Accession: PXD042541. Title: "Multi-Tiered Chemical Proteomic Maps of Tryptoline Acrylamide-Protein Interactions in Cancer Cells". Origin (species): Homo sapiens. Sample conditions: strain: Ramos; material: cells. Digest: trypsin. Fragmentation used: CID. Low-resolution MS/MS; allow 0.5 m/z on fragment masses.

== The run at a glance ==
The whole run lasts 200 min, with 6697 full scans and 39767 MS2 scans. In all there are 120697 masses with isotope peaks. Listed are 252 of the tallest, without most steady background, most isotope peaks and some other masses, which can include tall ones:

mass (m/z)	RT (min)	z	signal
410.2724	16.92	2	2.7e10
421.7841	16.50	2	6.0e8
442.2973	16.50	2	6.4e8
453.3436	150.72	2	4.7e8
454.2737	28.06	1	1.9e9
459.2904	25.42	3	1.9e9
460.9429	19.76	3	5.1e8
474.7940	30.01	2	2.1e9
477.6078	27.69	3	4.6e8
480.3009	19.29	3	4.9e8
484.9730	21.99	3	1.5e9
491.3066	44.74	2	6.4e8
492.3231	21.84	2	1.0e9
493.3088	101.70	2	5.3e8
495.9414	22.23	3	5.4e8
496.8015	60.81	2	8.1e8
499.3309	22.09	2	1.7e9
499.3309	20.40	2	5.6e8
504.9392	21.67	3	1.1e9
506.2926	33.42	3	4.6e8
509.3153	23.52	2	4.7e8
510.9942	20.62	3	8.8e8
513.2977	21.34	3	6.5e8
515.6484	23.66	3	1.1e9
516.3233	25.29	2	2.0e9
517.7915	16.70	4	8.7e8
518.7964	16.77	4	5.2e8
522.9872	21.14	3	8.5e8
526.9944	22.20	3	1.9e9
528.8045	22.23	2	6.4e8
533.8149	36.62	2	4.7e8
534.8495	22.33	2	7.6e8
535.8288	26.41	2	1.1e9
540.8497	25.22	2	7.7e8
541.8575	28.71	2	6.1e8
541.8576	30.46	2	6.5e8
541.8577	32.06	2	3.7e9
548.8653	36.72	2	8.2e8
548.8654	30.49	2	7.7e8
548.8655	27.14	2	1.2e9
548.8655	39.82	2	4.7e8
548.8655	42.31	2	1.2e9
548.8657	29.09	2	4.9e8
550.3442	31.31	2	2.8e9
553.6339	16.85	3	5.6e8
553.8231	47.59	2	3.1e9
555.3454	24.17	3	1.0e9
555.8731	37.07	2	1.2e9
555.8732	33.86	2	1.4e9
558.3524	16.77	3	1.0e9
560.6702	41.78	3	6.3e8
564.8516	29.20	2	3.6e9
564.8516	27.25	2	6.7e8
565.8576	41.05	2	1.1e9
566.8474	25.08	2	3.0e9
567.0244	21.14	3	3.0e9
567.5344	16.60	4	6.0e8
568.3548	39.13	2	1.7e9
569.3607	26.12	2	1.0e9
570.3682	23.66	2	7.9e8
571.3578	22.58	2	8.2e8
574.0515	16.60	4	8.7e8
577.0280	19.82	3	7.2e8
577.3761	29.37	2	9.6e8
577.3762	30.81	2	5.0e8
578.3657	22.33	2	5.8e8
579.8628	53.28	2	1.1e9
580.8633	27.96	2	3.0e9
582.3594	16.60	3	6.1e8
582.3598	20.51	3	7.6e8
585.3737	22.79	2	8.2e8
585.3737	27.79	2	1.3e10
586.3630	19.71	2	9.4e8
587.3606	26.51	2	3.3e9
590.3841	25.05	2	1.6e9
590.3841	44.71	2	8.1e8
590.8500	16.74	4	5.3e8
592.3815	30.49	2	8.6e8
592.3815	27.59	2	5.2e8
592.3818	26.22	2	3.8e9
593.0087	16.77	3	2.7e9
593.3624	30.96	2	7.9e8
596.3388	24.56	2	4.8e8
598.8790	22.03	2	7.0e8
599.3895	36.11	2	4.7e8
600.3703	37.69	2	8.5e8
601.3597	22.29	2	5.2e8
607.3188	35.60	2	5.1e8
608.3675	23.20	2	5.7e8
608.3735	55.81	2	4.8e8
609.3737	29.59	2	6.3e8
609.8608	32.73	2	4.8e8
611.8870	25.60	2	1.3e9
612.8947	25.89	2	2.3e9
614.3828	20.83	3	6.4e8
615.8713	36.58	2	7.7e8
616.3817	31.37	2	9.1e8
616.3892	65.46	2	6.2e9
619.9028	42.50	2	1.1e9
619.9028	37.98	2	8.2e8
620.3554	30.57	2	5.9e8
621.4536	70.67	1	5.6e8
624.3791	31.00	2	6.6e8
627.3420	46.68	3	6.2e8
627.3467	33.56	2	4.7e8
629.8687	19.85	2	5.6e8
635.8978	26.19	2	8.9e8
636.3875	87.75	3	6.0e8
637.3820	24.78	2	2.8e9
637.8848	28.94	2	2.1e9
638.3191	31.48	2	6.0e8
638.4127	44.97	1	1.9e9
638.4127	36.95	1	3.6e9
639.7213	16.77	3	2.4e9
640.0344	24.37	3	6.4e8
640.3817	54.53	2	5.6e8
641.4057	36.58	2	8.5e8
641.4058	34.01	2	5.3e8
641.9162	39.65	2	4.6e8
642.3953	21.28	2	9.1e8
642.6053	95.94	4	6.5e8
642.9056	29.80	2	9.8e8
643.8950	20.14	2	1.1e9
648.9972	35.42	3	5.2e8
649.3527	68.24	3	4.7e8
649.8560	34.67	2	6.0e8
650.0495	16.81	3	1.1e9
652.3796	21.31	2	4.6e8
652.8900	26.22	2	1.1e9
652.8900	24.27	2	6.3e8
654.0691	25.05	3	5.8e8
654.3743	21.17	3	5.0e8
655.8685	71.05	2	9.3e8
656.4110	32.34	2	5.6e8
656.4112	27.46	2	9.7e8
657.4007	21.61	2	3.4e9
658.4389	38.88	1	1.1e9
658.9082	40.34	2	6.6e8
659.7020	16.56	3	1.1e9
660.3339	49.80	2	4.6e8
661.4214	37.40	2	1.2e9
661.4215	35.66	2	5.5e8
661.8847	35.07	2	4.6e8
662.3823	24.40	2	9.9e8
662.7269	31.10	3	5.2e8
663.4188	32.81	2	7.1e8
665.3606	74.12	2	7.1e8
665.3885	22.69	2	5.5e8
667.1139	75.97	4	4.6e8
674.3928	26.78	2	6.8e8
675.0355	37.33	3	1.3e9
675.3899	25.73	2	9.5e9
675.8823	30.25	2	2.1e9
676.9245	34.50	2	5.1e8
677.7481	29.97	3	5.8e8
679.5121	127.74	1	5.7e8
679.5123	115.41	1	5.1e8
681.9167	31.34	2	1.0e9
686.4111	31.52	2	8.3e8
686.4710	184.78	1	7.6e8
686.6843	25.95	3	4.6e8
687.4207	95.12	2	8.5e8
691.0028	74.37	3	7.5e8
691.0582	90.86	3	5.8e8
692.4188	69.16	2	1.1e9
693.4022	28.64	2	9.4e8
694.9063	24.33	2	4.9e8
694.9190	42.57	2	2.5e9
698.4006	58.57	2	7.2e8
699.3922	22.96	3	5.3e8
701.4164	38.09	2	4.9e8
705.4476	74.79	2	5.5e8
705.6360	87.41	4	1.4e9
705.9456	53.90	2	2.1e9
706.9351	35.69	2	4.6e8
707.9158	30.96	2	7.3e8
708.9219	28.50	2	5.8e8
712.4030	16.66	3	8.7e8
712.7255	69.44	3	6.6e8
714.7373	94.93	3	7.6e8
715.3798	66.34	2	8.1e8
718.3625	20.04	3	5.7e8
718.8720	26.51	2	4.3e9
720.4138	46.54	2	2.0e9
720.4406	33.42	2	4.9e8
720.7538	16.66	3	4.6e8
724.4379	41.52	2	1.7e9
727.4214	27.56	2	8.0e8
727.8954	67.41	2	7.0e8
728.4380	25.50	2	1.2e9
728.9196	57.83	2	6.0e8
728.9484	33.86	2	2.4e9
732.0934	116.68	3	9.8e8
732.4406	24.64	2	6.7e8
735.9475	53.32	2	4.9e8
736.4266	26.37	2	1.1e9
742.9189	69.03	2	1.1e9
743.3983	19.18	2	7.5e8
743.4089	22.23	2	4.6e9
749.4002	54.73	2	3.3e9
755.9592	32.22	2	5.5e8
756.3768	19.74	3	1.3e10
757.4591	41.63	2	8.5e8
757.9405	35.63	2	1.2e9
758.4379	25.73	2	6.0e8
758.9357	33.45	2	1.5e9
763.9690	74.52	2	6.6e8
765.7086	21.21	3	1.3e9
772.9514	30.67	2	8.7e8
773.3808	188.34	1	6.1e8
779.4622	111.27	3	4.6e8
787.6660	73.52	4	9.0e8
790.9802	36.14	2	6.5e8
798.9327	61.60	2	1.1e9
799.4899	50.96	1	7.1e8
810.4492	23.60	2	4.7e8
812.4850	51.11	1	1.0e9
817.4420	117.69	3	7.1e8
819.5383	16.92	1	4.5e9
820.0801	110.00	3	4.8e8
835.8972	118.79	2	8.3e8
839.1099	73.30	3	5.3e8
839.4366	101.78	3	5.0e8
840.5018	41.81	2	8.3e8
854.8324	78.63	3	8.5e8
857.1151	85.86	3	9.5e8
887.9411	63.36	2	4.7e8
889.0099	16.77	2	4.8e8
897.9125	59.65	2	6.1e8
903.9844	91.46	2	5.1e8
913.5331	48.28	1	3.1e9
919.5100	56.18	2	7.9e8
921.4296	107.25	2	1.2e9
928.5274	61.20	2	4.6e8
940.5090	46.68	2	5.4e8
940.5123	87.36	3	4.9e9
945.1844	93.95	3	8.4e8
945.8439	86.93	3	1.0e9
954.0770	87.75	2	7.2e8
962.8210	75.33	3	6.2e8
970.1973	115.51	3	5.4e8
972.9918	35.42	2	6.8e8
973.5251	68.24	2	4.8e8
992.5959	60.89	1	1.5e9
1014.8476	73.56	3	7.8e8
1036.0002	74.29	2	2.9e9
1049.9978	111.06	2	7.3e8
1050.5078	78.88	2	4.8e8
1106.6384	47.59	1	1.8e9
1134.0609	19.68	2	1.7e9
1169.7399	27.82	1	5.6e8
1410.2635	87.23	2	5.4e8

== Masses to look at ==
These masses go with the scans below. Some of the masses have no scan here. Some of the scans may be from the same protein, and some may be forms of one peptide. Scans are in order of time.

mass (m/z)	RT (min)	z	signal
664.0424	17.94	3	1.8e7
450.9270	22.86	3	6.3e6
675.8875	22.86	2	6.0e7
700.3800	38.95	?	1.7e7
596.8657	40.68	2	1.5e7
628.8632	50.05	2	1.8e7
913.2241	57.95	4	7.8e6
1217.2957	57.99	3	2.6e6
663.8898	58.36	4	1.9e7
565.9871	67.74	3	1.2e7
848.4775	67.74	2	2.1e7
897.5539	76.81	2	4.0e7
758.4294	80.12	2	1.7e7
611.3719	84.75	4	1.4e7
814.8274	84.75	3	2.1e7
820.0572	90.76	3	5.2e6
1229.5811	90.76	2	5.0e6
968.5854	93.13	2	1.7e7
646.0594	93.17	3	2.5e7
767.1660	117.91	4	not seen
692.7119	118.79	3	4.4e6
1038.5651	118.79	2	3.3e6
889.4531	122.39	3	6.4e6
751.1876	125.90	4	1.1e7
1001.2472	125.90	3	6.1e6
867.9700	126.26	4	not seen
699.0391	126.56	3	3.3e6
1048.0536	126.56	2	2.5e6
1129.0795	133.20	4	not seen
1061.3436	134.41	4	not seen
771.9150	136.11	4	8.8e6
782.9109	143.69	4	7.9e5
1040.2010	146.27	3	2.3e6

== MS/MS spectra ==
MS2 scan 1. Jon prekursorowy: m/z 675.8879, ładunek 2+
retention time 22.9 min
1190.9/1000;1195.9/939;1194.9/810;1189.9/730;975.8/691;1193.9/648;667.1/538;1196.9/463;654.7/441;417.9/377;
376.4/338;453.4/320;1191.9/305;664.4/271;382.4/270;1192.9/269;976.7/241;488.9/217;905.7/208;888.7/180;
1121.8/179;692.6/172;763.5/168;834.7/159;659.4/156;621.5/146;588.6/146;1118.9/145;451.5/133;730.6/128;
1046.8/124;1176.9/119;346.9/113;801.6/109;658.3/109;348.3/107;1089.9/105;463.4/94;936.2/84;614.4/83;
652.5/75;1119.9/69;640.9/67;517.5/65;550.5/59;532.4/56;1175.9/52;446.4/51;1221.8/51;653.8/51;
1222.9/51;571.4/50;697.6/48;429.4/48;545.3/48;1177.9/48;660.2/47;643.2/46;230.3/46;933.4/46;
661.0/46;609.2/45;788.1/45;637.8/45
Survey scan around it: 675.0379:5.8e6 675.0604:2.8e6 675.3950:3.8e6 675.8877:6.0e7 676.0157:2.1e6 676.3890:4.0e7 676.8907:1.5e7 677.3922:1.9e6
Candidate: (tmtpro)-ASSAAAAAALSR, confident
Protein: E3 ubiquitin-protein ligase RNF169 (RNF169, Q8NCN4)
Interpreted peaks: 446.4 y4 | 517.5 y5 | 588.6 y6 | 659.4 y7 | 730.6 y8 | 801.6 y9 | 888.7 y10 | 975.8 y11 | 376.4 b1 | 463.4 b2 | 550.5 b3 | 621.5 b4 | 692.6 b5 | 763.5 b6 | 834.7 b7 | 905.7 b8 | 1089.9 b10 | 1176.9 b11 | 429.4 y4-17 | 571.4 y6-17 | 532.4 b3-18 | 348.3 a1 | 667.1 prec-18(2+) | 1177.9 b11 13C

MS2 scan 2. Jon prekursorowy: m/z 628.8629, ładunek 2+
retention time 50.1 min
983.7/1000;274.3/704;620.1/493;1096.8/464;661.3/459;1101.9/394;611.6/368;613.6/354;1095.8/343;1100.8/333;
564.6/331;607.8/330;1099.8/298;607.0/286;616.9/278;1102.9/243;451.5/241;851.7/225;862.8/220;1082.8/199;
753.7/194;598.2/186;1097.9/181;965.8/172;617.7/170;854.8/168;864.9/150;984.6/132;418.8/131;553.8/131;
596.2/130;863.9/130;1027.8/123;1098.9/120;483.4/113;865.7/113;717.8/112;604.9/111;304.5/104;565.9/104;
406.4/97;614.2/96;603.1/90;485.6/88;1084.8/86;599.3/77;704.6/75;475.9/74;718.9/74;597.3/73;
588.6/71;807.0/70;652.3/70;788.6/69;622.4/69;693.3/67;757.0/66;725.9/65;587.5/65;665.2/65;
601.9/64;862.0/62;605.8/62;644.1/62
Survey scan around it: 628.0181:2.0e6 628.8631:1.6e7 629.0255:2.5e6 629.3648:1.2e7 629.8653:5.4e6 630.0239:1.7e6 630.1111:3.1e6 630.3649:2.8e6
Candidate: (tmtpro)-TFSLTEVR, confident
Protein: Chromosome-associated kinesin KIF4A (KIF4A, O95239)
Interpreted peaks: 274.3 y2 | 617.7 y5 | 704.6 y6 | 851.7 y7 | 406.4 b1 | 753.7 b4 | 854.8 b5 | 983.7 b6 | 1082.8 b7 | 965.8 b6-18 | 620.1 prec-18(2+) | 984.6 b6 13C

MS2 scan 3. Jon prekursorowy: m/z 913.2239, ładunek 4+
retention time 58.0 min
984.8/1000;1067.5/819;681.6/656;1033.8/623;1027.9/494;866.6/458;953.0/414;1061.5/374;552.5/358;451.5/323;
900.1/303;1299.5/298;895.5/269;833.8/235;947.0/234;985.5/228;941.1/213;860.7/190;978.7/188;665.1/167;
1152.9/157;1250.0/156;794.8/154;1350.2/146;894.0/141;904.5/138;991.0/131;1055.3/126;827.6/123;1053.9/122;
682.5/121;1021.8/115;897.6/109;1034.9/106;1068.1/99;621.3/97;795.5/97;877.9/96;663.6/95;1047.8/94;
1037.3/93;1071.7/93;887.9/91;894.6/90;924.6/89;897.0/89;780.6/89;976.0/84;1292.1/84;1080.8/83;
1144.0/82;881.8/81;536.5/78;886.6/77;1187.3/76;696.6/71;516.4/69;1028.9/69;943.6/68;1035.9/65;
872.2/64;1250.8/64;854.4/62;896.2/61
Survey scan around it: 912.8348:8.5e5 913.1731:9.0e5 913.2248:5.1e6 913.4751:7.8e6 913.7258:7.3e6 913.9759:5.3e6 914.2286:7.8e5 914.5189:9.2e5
Candidate: (tmtpro)-SC(cam)SGVEFSTSGSSNTDTGK(tmtpro)VTGTLETK(tmtpro), confident
Protein: Non-selective voltage-gated ion channel VDAC2 (VDAC2, P45880)
Interpreted peaks: 451.5 y1 | 681.6 y3 | 794.8 y4 | 895.5 y5 | 1053.9 y7 | 872.2 y11(2+) | 1037.3 y14(2+) | 1080.8 y15(2+) | 696.6 b4 | 924.6 b6 | 1071.7 b7 | 536.5 b7(2+) | 897.0 b15(2+) | 1033.8 b18(2+) | 1250.0 b19(2+) | 1299.5 b20(2+) | 663.6 y3-18 | 1144.0 y17-18(2+) | 1187.3 y18-18(2+) | 780.6 b13-18(2+) | 552.5 y2 or b2 | 1152.9 y8 or y17(2+) | 682.5 y3 13C

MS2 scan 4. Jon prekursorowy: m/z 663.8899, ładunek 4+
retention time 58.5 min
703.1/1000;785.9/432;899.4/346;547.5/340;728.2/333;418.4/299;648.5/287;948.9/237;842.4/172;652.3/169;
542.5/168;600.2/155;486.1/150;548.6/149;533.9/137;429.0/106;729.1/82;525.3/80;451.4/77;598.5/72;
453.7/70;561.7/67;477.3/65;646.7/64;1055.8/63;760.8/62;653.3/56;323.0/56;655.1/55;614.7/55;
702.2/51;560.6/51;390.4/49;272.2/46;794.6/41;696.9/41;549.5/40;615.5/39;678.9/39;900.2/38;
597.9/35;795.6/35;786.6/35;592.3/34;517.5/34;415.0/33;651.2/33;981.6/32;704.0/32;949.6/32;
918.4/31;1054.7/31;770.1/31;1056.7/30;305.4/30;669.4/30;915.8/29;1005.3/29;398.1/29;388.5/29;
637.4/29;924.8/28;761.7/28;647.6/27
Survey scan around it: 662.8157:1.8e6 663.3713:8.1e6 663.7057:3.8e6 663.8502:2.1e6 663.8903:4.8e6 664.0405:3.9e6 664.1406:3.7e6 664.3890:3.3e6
Candidate: NK(tmtpro)PIVNIDPQTAELNHLK(tmtpro), confident
Protein: Chromosome-associated kinesin KIF4A (KIF4A, O95239)
Interpreted peaks: 451.4 y1 | 728.2 y10(2+) | 785.9 y11(2+) | 842.4 y12(2+) | 899.4 y13(2+) | 948.9 y14(2+) | 1005.3 y15(2+) | 703.1 y16(3+) | 547.5 b2 | 429.0 b5(2+) | 486.1 b6(2+) | 542.5 b7(2+) | 600.2 b8(2+) | 648.5 b9(2+) | 548.6 b2 13C

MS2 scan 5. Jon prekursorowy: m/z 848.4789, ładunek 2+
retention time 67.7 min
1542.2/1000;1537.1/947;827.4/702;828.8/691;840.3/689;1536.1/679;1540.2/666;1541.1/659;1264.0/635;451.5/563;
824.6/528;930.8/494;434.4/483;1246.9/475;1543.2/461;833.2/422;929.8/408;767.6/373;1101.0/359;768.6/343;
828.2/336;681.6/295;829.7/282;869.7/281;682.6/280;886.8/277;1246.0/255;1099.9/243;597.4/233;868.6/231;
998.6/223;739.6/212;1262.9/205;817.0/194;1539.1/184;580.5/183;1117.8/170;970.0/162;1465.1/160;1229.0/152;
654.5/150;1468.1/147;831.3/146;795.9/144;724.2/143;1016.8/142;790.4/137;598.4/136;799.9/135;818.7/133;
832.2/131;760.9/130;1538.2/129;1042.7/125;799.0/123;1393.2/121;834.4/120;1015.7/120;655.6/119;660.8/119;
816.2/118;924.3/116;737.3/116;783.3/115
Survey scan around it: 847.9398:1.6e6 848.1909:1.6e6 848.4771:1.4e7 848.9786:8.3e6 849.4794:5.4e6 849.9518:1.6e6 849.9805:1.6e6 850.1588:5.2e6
Candidate: (tmtpro)-EYGLTFTEK(tmtpro), confident
Protein: Non-selective voltage-gated ion channel VDAC2 (VDAC2, P45880) (or a close relative)
Interpreted peaks: 451.5 y1 | 580.5 y2 | 681.6 y3 | 929.8 y5 | 1042.7 y6 | 1099.9 y7 | 1262.9 y8 | 434.4 b1 | 597.4 b2 | 654.5 b3 | 767.6 b4 | 868.6 b5 | 1015.7 b6 | 739.6 a4

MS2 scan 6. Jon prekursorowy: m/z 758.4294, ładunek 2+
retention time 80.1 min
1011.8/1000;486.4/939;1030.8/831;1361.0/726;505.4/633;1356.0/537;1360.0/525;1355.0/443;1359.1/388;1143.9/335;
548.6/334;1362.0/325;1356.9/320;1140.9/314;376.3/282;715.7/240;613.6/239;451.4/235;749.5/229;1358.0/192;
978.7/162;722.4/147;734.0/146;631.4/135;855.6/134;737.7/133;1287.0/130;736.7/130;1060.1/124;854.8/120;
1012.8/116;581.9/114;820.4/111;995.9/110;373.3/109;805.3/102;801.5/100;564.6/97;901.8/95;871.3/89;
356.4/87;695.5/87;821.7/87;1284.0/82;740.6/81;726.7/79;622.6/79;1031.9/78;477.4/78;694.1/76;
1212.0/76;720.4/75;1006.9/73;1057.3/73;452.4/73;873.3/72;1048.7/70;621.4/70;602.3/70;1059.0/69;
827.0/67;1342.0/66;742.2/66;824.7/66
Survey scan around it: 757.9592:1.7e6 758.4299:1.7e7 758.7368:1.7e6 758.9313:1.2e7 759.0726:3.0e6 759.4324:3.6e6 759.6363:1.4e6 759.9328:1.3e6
Candidate: (tmtpro)-AEPIWELPTR, confident
Protein: FH1/FH2 domain-containing protein 1 (FHOD1, Q9Y613)
Interpreted peaks: 373.3 y3 | 486.4 y4 | 801.5 y6 | 1011.8 y8 | 1140.9 y9 | 376.3 b1 | 505.4 b2 | 602.3 b3 | 715.7 b4 | 901.8 b5 | 1030.8 b6 | 1143.9 b7 | 1342.0 b9 | 356.4 y3-17 | 477.4 a2 | 749.5 prec-18(2+) | 1031.9 b6 13C

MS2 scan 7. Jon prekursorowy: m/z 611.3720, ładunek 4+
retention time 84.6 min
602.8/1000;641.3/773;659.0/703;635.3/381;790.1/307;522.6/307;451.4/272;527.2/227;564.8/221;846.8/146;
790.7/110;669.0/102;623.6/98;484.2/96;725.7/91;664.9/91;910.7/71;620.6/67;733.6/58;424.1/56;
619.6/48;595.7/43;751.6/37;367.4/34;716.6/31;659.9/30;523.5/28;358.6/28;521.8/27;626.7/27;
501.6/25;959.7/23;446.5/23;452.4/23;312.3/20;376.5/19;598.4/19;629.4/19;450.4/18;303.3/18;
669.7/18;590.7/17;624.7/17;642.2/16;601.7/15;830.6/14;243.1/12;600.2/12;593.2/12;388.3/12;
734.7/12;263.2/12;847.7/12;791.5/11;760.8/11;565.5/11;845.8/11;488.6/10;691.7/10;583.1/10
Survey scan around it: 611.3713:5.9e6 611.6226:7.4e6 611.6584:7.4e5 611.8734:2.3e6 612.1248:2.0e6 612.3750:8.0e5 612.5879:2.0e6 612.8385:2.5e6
Candidate: (tmtpro)-EK(tmtpro)EELVLELQTAK(tmtpro), confident
Protein: Chromosome-associated kinesin KIF4A (KIF4A, O95239)
Interpreted peaks: 451.4 y1 | 522.6 y2 | 623.6 y3 | 751.6 y4 | 619.6 b5(2+) | 669.0 b6(2+) | 725.7 b7(2+) | 790.1 b8(2+) | 846.8 b9(2+) | 910.7 b10(2+) | 733.6 y4-18 | 452.4 y1 13C | 523.5 y2 13C | 624.7 y3 13C | 734.7 y4-18 13C

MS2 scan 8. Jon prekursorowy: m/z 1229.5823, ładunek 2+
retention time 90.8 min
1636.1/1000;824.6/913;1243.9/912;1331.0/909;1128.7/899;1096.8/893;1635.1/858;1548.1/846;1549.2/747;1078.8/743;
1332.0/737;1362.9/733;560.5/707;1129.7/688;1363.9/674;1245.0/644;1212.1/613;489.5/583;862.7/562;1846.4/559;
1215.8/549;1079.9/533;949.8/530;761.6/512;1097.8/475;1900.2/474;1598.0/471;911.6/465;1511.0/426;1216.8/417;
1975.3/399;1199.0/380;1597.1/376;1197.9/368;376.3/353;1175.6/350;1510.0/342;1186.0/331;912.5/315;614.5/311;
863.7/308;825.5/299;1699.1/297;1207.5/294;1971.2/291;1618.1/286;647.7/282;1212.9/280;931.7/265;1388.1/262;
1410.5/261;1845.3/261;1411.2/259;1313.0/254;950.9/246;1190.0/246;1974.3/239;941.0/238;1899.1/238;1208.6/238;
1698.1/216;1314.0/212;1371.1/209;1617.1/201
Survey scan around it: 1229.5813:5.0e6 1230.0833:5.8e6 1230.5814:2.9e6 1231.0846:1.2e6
Candidate: (tmtpro)-ALASNTSFFSGC(cam)SPIEEEAH, confident
Protein: Chromosome-associated kinesin KIF4A (KIF4A, O95239) (or a close relative)
Interpreted peaks: 614.5 y5 | 824.6 y7 | 911.6 y8 | 1128.7 y10 | 1215.8 y11 | 1362.9 y12 | 1510.0 y13 | 1597.1 y14 | 1698.1 y15 | 1899.1 y17 | 376.3 b1 | 489.5 b2 | 560.5 b3 | 647.7 b4 | 761.6 b5 | 862.7 b6 | 949.8 b7 | 1096.8 b8 | 1243.9 b9 | 1331.0 b10 | 1388.1 b11 | 1548.1 b12 | 1635.1 b13 | 1845.3 b15 | 1974.3 b16 | 931.7 b7-18 | 1078.8 b8-18 | 1313.0 b10-18 | 1617.1 b13-18 | 1618.1 b13-17 | 825.5 y7 13C | 863.7 b6 13C | 912.5 y8 13C | 950.9 b7 13C | 1079.9 b8-18 13C | 1097.8 b8 13C | 1129.7 y10 13C | 1216.8 y11 13C | 1245.0 b9 13C | 1314.0 b10-18 13C | 1332.0 b10 13C | 1363.9 y12 13C | 1549.2 b12 13C | 1636.1 b13 13C

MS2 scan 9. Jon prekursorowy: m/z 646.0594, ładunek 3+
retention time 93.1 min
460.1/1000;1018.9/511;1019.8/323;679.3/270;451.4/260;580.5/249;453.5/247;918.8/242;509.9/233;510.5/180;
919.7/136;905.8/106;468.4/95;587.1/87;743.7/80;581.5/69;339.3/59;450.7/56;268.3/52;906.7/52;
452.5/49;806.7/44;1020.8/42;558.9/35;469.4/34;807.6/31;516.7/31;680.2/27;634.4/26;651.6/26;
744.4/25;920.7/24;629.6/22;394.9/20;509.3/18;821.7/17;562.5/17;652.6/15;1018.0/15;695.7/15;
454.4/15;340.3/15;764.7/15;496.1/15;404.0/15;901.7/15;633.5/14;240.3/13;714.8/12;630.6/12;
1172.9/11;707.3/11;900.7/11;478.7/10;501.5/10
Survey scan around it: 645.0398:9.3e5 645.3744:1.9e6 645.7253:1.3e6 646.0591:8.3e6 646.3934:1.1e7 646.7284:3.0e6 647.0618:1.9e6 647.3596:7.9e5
Candidate: (tmtpro)-ELELEVINLQK(tmtpro), confident
Protein: Chromosome-associated kinesin KIF4A (KIF4A, O95239)
Interpreted peaks: 451.4 y1 | 806.7 y4 | 1018.9 y6 | 918.8 b5 | 460.1 b5(2+) | 679.3 b9(2+) | 743.7 b10(2+) | 452.5 y1 13C | 1019.8 y6 13C

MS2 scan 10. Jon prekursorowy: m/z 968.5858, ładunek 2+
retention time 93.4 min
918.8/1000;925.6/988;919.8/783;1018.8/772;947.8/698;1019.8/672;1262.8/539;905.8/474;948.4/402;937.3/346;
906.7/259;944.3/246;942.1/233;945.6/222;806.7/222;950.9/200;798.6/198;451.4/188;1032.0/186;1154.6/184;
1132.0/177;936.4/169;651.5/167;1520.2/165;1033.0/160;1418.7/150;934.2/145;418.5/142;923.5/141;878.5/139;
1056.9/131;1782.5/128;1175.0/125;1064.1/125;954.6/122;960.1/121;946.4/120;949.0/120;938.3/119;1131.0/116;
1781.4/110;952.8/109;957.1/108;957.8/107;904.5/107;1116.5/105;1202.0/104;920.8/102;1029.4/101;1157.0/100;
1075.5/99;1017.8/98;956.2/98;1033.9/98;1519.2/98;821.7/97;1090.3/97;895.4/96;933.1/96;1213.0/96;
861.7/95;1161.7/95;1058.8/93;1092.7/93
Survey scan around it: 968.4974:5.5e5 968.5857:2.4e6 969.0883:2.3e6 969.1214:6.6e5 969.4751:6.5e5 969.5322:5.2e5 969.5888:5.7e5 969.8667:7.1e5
Same neutral mass as scan 9, in a different charge state and at about the same time. Shared peaks include that scan's b5, y1, y4 and y6.
Candidate: (tmtpro)-ELELEVINLQK(tmtpro), probable
Protein: Chromosome-associated kinesin KIF4A (KIF4A, O95239)
Interpreted peaks: 451.4 y1 | 806.7 y4 | 1018.8 y6 | 918.8 b5 | 1017.8 b6

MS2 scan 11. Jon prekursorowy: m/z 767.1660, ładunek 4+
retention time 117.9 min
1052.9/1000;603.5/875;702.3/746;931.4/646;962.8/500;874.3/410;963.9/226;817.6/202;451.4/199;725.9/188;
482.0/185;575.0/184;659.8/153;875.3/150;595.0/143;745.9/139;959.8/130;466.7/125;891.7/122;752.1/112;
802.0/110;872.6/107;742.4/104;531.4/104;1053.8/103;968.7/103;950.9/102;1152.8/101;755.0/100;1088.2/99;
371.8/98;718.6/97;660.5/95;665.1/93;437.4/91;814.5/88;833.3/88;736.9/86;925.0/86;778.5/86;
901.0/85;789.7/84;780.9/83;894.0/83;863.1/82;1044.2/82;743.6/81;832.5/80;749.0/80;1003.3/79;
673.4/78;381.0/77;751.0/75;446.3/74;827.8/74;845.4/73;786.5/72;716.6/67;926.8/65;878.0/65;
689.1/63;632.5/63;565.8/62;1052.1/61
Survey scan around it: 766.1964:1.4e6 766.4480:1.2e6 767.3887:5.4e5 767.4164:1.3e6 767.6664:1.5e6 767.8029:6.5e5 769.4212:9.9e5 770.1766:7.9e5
Candidate: (tmtpro)-ATLTSLAPEMGEELLGSEGIHSSK(tmtpro), confident
Protein: E3 ubiquitin-protein ligase RNF169 (RNF169, Q8NCN4)
Interpreted peaks: 451.4 y1 | 531.4 y7(2+) | 575.0 y8(2+) | 603.5 y9(2+) | 716.6 y11(2+) | 845.4 y13(2+) | 874.3 y14(2+) | 1052.9 y17(2+) | 702.3 y17(3+) | 1088.2 y18(2+) | 778.5 b5 | 891.7 b6 | 962.8 b7 | 931.4 b15(2+) | 959.8 b16(2+) | 1003.3 b17(2+) | 1152.8 b20(2+) | 673.4 b4-18 | 963.9 b7 13C

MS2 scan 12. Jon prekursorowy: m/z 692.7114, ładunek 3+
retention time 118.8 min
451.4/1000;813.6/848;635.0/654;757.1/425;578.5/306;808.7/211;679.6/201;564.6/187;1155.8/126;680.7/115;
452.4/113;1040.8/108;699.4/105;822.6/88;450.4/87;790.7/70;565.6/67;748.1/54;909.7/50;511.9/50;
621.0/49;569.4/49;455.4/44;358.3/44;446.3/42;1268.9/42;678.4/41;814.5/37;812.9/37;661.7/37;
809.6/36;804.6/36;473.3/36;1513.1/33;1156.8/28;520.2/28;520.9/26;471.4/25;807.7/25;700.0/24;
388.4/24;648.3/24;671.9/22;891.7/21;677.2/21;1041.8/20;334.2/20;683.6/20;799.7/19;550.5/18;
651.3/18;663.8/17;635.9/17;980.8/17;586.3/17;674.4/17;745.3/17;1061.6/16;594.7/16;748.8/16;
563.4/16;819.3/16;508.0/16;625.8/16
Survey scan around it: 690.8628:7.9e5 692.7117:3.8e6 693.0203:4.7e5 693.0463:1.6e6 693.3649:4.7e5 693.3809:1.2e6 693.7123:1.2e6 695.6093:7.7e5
Candidate: (tmtpro)-FLEQSMDIEDLK(tmtpro), confident
Protein: Chromosome-associated kinesin KIF4A (KIF4A, O95239) (or a close relative)
Interpreted peaks: 451.4 y1 | 564.6 y2 | 679.6 y3 | 808.7 y4 | 565.6 b2 | 822.6 b4 | 909.7 b5 | 1040.8 b6 | 520.9 b6(2+) | 1155.8 b7 | 578.5 b7(2+) | 1268.9 b8 | 635.0 b8(2+) | 699.4 b9(2+) | 790.7 y4-18 | 891.7 b5-18 | 511.9 b6-18(2+) | 569.4 b7-18(2+) | 680.7 y3 13C | 809.6 y4 13C | 1041.8 b6 13C | 1156.8 b7 13C

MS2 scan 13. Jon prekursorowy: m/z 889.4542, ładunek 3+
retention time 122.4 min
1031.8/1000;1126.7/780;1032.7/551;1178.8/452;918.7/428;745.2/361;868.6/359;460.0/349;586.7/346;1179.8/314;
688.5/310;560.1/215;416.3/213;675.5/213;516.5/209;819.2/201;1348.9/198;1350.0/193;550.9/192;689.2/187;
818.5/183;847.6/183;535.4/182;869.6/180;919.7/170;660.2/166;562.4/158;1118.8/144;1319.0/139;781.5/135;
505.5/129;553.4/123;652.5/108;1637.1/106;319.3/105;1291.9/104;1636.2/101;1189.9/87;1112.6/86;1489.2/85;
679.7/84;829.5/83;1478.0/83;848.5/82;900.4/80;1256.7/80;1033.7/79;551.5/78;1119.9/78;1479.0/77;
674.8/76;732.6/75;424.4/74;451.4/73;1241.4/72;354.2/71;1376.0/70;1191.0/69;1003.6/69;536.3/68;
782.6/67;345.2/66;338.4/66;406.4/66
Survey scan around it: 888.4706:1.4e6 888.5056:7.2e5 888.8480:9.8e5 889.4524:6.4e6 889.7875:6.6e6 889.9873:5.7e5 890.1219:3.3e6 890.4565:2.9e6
Candidate: (tmtpro)-TVGLGDAISAEGLFYSEVHPHY, confident
Protein: ADP-dependent glucokinase (ADPGK, Q9BRR6)
Interpreted peaks: 319.3 y2 | 416.3 y3 | 553.4 y4 | 652.5 y5 | 781.5 y6 | 868.6 y7 | 1178.8 y9 | 674.8 y11(2+) | 406.4 b1 | 505.5 b2 | 562.4 b3 | 675.5 b4 | 338.4 b4(2+) | 732.6 b5 | 847.6 b6 | 424.4 b6(2+) | 918.7 b7 | 460.0 b7(2+) | 1031.8 b8 | 1118.8 b9 | 560.1 b9(2+) | 1189.9 b10 | 1319.0 b11 | 660.2 b11(2+) | 1376.0 b12 | 688.5 b12(2+) | 745.2 b13(2+) | 1636.2 b14 | 900.4 b15(2+) | 535.4 y4-18 | 679.7 b12-18(2+) | 516.5 y8(2+) or b8(2+) | 818.5 y14(2+) or b14(2+) | 829.5 b21(3+) or b6-18 | 536.3 y4-18 13C | 782.6 y6 13C | 848.5 b6 13C | 869.6 y7 13C | 919.7 b7 13C | 1032.7 b8 13C | 1119.9 b9 13C | 1179.8 y9 13C | 1191.0 b10 13C | 1637.1 b14 13C

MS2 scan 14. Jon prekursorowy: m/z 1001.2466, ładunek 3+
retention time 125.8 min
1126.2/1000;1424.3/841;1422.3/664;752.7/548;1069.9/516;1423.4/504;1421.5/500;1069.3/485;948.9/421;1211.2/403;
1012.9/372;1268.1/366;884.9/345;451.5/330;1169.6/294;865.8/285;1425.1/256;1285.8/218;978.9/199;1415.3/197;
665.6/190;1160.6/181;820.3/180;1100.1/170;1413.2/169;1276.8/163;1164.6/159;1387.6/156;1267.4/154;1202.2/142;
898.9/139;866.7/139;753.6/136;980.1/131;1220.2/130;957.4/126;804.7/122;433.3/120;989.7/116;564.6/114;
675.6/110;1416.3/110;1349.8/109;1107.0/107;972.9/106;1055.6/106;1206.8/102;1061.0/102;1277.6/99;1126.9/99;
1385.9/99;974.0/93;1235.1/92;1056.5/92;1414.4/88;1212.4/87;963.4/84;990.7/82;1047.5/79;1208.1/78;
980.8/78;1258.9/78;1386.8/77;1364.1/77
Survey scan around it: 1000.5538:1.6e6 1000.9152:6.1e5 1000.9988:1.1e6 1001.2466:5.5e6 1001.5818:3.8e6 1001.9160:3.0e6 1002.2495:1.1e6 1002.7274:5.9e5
Candidate: (tmtpro)-QLEESVSEK(tmtpro)EQQLLSTLK(tmtpro), confident
Protein: Chromosome-associated kinesin KIF4A (KIF4A, O95239)
Interpreted peaks: 451.5 y1 | 564.6 y2 | 665.6 y3 | 752.7 y4 | 865.8 y5 | 978.9 y6 | 1107.0 y7 | 1364.1 y9 | 898.9 y10(2+) | 963.4 y11(2+) | 1100.1 y14(2+) | 1164.6 y15(2+) | 433.3 b1 | 675.6 b3 | 804.7 b4 | 1206.8 b8 | 820.3 b9(2+) | 884.9 b10(2+) | 948.9 b11(2+) | 1012.9 b12(2+) | 1069.3 b13(2+) | 1047.5 y13-18(2+) | 1267.4 b17-18(2+) | 753.6 y4 13C | 866.7 y5 13C | 980.1 y6 13C

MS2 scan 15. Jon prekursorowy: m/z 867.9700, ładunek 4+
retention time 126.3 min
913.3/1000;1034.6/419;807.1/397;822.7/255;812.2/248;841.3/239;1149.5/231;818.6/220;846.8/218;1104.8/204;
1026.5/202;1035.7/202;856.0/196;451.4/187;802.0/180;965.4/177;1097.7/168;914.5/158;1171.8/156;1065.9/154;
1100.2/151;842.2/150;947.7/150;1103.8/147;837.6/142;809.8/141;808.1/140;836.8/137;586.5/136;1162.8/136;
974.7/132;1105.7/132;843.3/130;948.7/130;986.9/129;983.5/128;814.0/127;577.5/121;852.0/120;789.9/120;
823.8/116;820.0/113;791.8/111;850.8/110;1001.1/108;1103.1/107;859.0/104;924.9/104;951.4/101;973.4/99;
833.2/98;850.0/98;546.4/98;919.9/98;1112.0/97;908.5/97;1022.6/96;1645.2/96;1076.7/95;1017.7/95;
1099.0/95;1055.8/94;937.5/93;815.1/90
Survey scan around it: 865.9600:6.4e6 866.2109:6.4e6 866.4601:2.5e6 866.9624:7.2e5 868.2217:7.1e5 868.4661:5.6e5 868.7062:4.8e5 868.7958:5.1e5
Candidate: (tmtpro)-QIFQEDK(tmtpro)DLVPEFVHSEGLSC(cam)LIR isolated at M+1, probable
Protein: FH1/FH2 domain-containing protein 1 (FHOD1, Q9Y613)
Interpreted peaks: 818.6 y7 | 947.7 y8 | 1034.6 y9 | 1171.8 y10 | 586.5 y10(2+) | 822.7 y14(2+) | 546.4 b2 | 1065.9 b6 | 807.1 b8(2+) | 913.3 b10(2+) | 1026.5 b12(2+) | 1149.5 b14(2+) | 1035.7 y9 13C

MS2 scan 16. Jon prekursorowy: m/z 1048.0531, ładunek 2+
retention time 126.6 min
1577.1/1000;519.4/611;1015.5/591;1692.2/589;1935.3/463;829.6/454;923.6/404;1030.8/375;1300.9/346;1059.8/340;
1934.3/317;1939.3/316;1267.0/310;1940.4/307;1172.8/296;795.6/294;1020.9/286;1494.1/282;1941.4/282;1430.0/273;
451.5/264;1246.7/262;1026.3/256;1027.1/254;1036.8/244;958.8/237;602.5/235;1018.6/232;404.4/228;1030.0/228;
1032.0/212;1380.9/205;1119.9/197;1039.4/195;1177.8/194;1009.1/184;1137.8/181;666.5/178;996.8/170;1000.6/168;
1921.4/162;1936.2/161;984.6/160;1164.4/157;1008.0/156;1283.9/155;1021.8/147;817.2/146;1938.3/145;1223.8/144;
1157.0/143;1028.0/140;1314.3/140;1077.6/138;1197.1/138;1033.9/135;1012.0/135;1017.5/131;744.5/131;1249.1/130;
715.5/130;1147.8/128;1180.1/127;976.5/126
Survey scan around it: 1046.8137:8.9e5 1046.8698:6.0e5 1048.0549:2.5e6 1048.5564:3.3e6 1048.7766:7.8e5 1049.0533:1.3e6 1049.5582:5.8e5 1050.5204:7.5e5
Candidate: (tmtpro)-VDFEQLTENLGQLER, confident
Protein: FH1/FH2 domain-containing protein 1 (FHOD1, Q9Y613)
Interpreted peaks: 602.5 y5 | 715.5 y6 | 829.6 y7 | 958.8 y8 | 1059.8 y9 | 1172.8 y10 | 1300.9 y11 | 1430.0 y12 | 1577.1 y13 | 1692.2 y14 | 404.4 b1 | 519.4 b2 | 666.5 b3 | 795.6 b4 | 923.6 b5 | 1036.8 b6 | 1137.8 b7 | 1267.0 b8 | 1380.9 b9 | 1494.1 b10 | 1921.4 b14 | 1283.9 y11-17 | 1018.6 b6-18 | 1119.9 b7-18 | 1039.4 prec-18(2+)

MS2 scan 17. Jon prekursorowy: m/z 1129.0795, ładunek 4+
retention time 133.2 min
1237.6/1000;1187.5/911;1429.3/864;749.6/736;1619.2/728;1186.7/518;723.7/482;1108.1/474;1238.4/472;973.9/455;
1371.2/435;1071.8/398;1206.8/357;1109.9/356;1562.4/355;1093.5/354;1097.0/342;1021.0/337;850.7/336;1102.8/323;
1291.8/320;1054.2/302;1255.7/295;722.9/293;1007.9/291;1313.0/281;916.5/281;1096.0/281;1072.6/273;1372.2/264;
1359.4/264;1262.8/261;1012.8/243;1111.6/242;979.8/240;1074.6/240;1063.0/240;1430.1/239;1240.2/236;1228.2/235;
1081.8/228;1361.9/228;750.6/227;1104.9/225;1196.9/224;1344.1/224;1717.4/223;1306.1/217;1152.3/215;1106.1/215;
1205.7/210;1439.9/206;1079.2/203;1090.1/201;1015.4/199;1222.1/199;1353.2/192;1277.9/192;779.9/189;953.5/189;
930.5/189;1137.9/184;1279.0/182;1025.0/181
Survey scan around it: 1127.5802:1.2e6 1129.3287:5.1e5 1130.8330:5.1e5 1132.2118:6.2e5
Candidate: (tmtpro)-TQ(deam)DSEGSFK(tmtpro)LEDPTEVTPGLSFFNPVC(cam)ATPNSK(tmtpro), possible; alternatively (tmtpro)-TQDSEGSFK(tmtpro)LEDPTEVTPGLSFFN(deam)PVC(cam)ATPNSK(tmtpro), unlikely
The doubt is over which residue is modified.
Protein: Chromosome-associated kinesin KIF4A (KIF4A, O95239) (or a close relative), if the peptide is right
Interpreted peaks (best match): 749.6 y4 | 850.7 y5 | 1081.8 y7 | 1021.0 y16(2+) | 916.5 b11(2+) | 973.9 b12(2+) | 1137.9 b15(2+) | 1187.5 b16(2+) | 1237.6 b17(2+) | 1371.2 b20(2+) | 1619.2 b24(2+) | 750.6 y4 13C

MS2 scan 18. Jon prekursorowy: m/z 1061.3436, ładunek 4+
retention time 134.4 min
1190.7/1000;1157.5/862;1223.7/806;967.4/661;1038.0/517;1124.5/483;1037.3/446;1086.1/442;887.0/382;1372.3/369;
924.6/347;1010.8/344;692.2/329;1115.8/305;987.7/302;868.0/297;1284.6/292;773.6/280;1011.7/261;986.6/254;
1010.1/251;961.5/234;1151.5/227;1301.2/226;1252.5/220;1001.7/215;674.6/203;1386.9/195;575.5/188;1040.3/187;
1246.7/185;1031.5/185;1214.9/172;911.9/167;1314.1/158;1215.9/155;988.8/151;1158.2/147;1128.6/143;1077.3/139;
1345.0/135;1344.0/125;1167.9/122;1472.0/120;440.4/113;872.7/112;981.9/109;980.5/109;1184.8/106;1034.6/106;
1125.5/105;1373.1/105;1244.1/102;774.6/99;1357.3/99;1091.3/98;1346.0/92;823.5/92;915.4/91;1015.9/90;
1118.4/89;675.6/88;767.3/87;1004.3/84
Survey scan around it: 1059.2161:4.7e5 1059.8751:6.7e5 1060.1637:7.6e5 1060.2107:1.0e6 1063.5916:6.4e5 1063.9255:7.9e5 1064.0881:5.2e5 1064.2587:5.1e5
Candidate: (tmtpro)-K(tmtpro)YNK(tmtpro)PSETVIPESVDGLQENLDVVVSLAER isolated at M+1, likely; alternatively (tmtpro)-K(tmtpro)YN(deam)K(tmtpro)PSETVIPESVDGLQENLDVVVSLAER, unlikely
The 1 Da shift has two readings: isotope or deamidation.
Protein: Cell division cycle protein 16 homolog (CDC16, Q13042)
Interpreted peaks (best match): 575.5 y5 | 674.6 y6 | 773.6 y7 | 987.7 y9 | 1214.9 y11 | 980.5 b9(2+) | 1301.2 b15(2+) | 924.6 b17(3+) | 1010.1 b19(3+) | 986.6 a3 | 872.7 a2 or y8 | 675.6 y6 13C | 774.6 y7 13C | 988.8 y9 13C | 1215.9 y11 13C

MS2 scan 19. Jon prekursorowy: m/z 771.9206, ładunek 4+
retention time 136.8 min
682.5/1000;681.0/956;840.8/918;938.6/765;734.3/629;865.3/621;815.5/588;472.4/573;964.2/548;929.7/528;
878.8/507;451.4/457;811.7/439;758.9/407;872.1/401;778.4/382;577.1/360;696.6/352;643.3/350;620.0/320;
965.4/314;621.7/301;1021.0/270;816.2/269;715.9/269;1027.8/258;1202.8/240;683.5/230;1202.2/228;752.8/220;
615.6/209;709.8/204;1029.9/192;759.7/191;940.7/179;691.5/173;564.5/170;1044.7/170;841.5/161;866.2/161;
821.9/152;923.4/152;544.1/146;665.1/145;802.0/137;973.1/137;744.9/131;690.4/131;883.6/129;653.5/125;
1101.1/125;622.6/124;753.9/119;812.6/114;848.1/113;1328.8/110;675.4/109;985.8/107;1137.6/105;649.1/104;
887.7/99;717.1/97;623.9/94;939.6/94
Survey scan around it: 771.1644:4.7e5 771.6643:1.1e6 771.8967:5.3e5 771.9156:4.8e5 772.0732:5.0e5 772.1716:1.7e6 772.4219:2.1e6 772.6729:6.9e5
Candidate: (tmtpro)-TLNHFDLTNGVLVESLSEEPLPSLR, confident
Protein: E3 ubiquitin-protein ligase RNF169 (RNF169, Q8NCN4)
Interpreted peaks: 472.4 y4 | 682.5 y6 | 811.7 y7 | 940.7 y8 | 623.9 b8(2+) | 681.0 b9(2+) | 709.8 b10(2+) | 758.9 b11(2+) | 815.5 b12(2+) | 865.3 b13(2+) | 929.7 b14(2+) | 973.1 b15(2+) | 1029.9 b16(2+) | 1137.6 b18(2+) | 1202.2 b19(2+) | 964.2 b15-18(2+) | 683.5 y6 13C | 812.6 y7 13C

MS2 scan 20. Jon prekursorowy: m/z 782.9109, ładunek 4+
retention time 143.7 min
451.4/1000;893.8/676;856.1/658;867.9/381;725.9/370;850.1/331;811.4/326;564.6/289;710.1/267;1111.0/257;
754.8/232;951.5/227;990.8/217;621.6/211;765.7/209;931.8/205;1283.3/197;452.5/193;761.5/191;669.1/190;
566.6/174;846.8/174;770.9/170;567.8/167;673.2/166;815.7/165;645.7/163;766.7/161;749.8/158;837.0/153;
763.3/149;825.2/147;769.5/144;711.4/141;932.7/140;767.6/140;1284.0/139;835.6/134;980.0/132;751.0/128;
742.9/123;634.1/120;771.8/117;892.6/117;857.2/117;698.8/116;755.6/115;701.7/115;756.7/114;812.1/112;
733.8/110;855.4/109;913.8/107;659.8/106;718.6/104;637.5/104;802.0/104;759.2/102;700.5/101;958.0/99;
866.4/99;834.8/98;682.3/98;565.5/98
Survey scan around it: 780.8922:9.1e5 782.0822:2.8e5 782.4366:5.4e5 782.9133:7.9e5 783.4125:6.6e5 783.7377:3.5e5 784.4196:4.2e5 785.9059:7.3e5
Candidate: (tmtpro)-WNTDNTLGTEIAIEDQ(deam)IC(cam)QGLK(tmtpro), unlikely; alternatively (tmtpro)-WNTDNTLGTEIAIEDQIC(cam)QGLK(tmtpro) isolated at M+1, unlikely; alternatively (tmtpro)-WNTDN(deam)TLGTEIAIEDQIC(cam)QGLK(tmtpro), unlikely; alternatively (tmtpro)-WN(deam)TDNTLGTEIAIEDQIC(cam)QGLK(tmtpro), unlikely
Protein: Non-selective voltage-gated ion channel VDAC2 (VDAC2, P45880), if the peptide is right
Interpreted peaks (best match): 451.4 y1 | 564.6 y2 | 621.6 y3 | 634.1 y8(2+) | 990.8 y15(2+) | 811.4 b12(2+) | 867.9 b13(2+) | 1111.0 b17(2+) | 1283.3 b20(2+) | 452.5 y1 13C | 565.5 y2 13C

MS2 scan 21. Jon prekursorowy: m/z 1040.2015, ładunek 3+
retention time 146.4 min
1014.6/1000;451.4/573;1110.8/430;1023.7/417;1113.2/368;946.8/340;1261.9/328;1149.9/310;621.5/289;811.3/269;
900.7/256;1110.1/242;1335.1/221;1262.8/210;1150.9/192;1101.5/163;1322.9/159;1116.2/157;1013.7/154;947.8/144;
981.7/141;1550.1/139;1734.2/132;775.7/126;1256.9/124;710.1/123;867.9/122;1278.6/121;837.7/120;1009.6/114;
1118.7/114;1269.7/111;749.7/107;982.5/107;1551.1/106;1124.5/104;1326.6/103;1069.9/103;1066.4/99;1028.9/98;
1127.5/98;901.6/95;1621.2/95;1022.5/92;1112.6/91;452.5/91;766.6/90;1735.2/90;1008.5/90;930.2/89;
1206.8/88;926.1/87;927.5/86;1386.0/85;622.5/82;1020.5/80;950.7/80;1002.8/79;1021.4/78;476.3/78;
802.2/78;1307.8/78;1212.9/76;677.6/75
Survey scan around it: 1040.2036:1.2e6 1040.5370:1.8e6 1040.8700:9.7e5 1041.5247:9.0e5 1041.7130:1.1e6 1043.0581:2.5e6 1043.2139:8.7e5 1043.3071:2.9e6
Candidate: (tmtpro)-WNTDNTLGTEIAIEDQIC(triox)QGLK(tmtpro), probable
Protein: Non-selective voltage-gated ion channel VDAC2 (VDAC2, P45880)
Interpreted peaks: 451.4 y1 | 621.5 y3 | 749.7 y4 | 900.7 y5 | 1013.7 y6 | 1256.9 y8 | 1386.0 y9 | 1206.8 b8 | 1307.8 b9 | 1550.1 b11 | 775.7 b11(2+) | 1621.2 b12 | 811.3 b12(2+) | 1734.2 b13 | 867.9 b13(2+) | 1110.1 b17(2+) | 1278.6 b20(2+) | 766.6 b11-18(2+) | 802.2 b12-18(2+) | 1101.5 b17-18(2+) | 1149.9 y18(2+) or b7 | 452.5 y1 13C | 622.5 y3 13C | 901.6 y5 13C | 1551.1 b11 13C | 1735.2 b13 13C

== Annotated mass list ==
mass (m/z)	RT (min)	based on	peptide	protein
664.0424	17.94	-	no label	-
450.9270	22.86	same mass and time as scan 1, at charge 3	(tmtpro)-ASSAAAAAALSR	RNF169
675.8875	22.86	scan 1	(tmtpro)-ASSAAAAAALSR	RNF169
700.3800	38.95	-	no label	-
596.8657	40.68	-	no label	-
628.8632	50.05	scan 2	(tmtpro)-TFSLTEVR	KIF4A
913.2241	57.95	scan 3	(tmtpro)-SC(cam)SGVEFSTSGSSNTDTGK(tmtpro)VTGTLETK(tmtpro)	VDAC2
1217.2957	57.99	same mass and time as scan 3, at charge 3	(tmtpro)-SC(cam)SGVEFSTSGSSNTDTGK(tmtpro)VTGTLETK(tmtpro)	VDAC2
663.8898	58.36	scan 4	NK(tmtpro)PIVNIDPQTAELNHLK(tmtpro)	KIF4A
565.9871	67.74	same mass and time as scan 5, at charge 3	(tmtpro)-EYGLTFTEK(tmtpro)	VDAC2 (or a close relative)
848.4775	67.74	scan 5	(tmtpro)-EYGLTFTEK(tmtpro)	VDAC2 (or a close relative)
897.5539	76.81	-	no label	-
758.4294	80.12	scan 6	(tmtpro)-AEPIWELPTR	FHOD1
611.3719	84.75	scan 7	(tmtpro)-EK(tmtpro)EELVLELQTAK(tmtpro)	KIF4A
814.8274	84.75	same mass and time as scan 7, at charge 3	(tmtpro)-EK(tmtpro)EELVLELQTAK(tmtpro)	KIF4A
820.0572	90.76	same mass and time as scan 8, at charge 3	(tmtpro)-ALASNTSFFSGC(cam)SPIEEEAH	KIF4A (or a close relative)
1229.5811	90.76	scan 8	(tmtpro)-ALASNTSFFSGC(cam)SPIEEEAH	KIF4A (or a close relative)
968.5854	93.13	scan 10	(tmtpro)-ELELEVINLQK(tmtpro)	KIF4A
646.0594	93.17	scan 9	(tmtpro)-ELELEVINLQK(tmtpro)	KIF4A
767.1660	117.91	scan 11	(tmtpro)-ATLTSLAPEMGEELLGSEGIHSSK(tmtpro)	RNF169
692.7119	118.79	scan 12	(tmtpro)-FLEQSMDIEDLK(tmtpro)	KIF4A (or a close relative)
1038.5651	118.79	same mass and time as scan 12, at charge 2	(tmtpro)-FLEQSMDIEDLK(tmtpro)	KIF4A (or a close relative)
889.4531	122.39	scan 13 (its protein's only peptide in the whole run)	(tmtpro)-TVGLGDAISAEGLFYSEVHPHY	ADPGK (rests on one peptide)
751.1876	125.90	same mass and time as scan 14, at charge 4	(tmtpro)-QLEESVSEK(tmtpro)EQQLLSTLK(tmtpro)	KIF4A
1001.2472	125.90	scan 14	(tmtpro)-QLEESVSEK(tmtpro)EQQLLSTLK(tmtpro)	KIF4A
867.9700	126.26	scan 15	(tmtpro)-QIFQEDK(tmtpro)DLVPEFVHSEGLSC(cam)LIR isolated at M+1	FHOD1
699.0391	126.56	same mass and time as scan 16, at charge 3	(tmtpro)-VDFEQLTENLGQLER	FHOD1
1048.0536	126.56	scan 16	(tmtpro)-VDFEQLTENLGQLER	FHOD1
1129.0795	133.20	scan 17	(tmtpro)-TQ(deam)DSEGSFK(tmtpro)LEDPTEVTPGLSFFNPVC(cam)ATPNSK(tmtpro) (only a guess)	KIF4A (or a close relative), if the peptide is right
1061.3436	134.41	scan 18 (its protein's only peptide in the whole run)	(tmtpro)-K(tmtpro)YNK(tmtpro)PSETVIPESVDGLQENLDVVVSLAER isolated at M+1 (uncertain)	CDC16 (rests on one peptide)
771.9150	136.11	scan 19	(tmtpro)-TLNHFDLTNGVLVESLSEEPLPSLR	RNF169
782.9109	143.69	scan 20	(tmtpro)-WNTDNTLGTEIAIEDQ(deam)IC(cam)QGLK(tmtpro) (only a guess)	VDAC2, if the peptide is right
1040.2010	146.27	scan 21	(tmtpro)-WNTDNTLGTEIAIEDQIC(triox)QGLK(tmtpro)	VDAC2

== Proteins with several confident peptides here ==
- Scans 1, 11 and 19: 3 peptides of E3 ubiquitin-protein ligase RNF169 (RNF169, Q8NCN4). These scans cover residues 10-21, 450-473 and 595-619 of its 708 residues.
- Scans 2, 4, 7, 8, 9, 10, 12 and 14: 7 peptides of Chromosome-associated kinesin KIF4A (KIF4A, O95239). These scans cover residues 338-355, 563-586, 799-806, 947-964, 1034-1045 and 1213-1232 of its 1232 residues. 2 of the peptides could also come from a close relative. Scan 17 may belong here too.
- Scans 3, 5 and 21: 3 peptides of Non-selective voltage-gated ion channel VDAC2 (VDAC2, P45880). These scans cover residues 46-72 and 77-107 of its 294 residues. 1 of the peptides could also come from a close relative. Scan 20 may belong here too.
- Scans 6, 15 and 16: 3 peptides of FH1/FH2 domain-containing protein 1 (FHOD1, Q9Y613). These scans cover residues 144-167, 526-535 and 890-904 of its 1164 residues.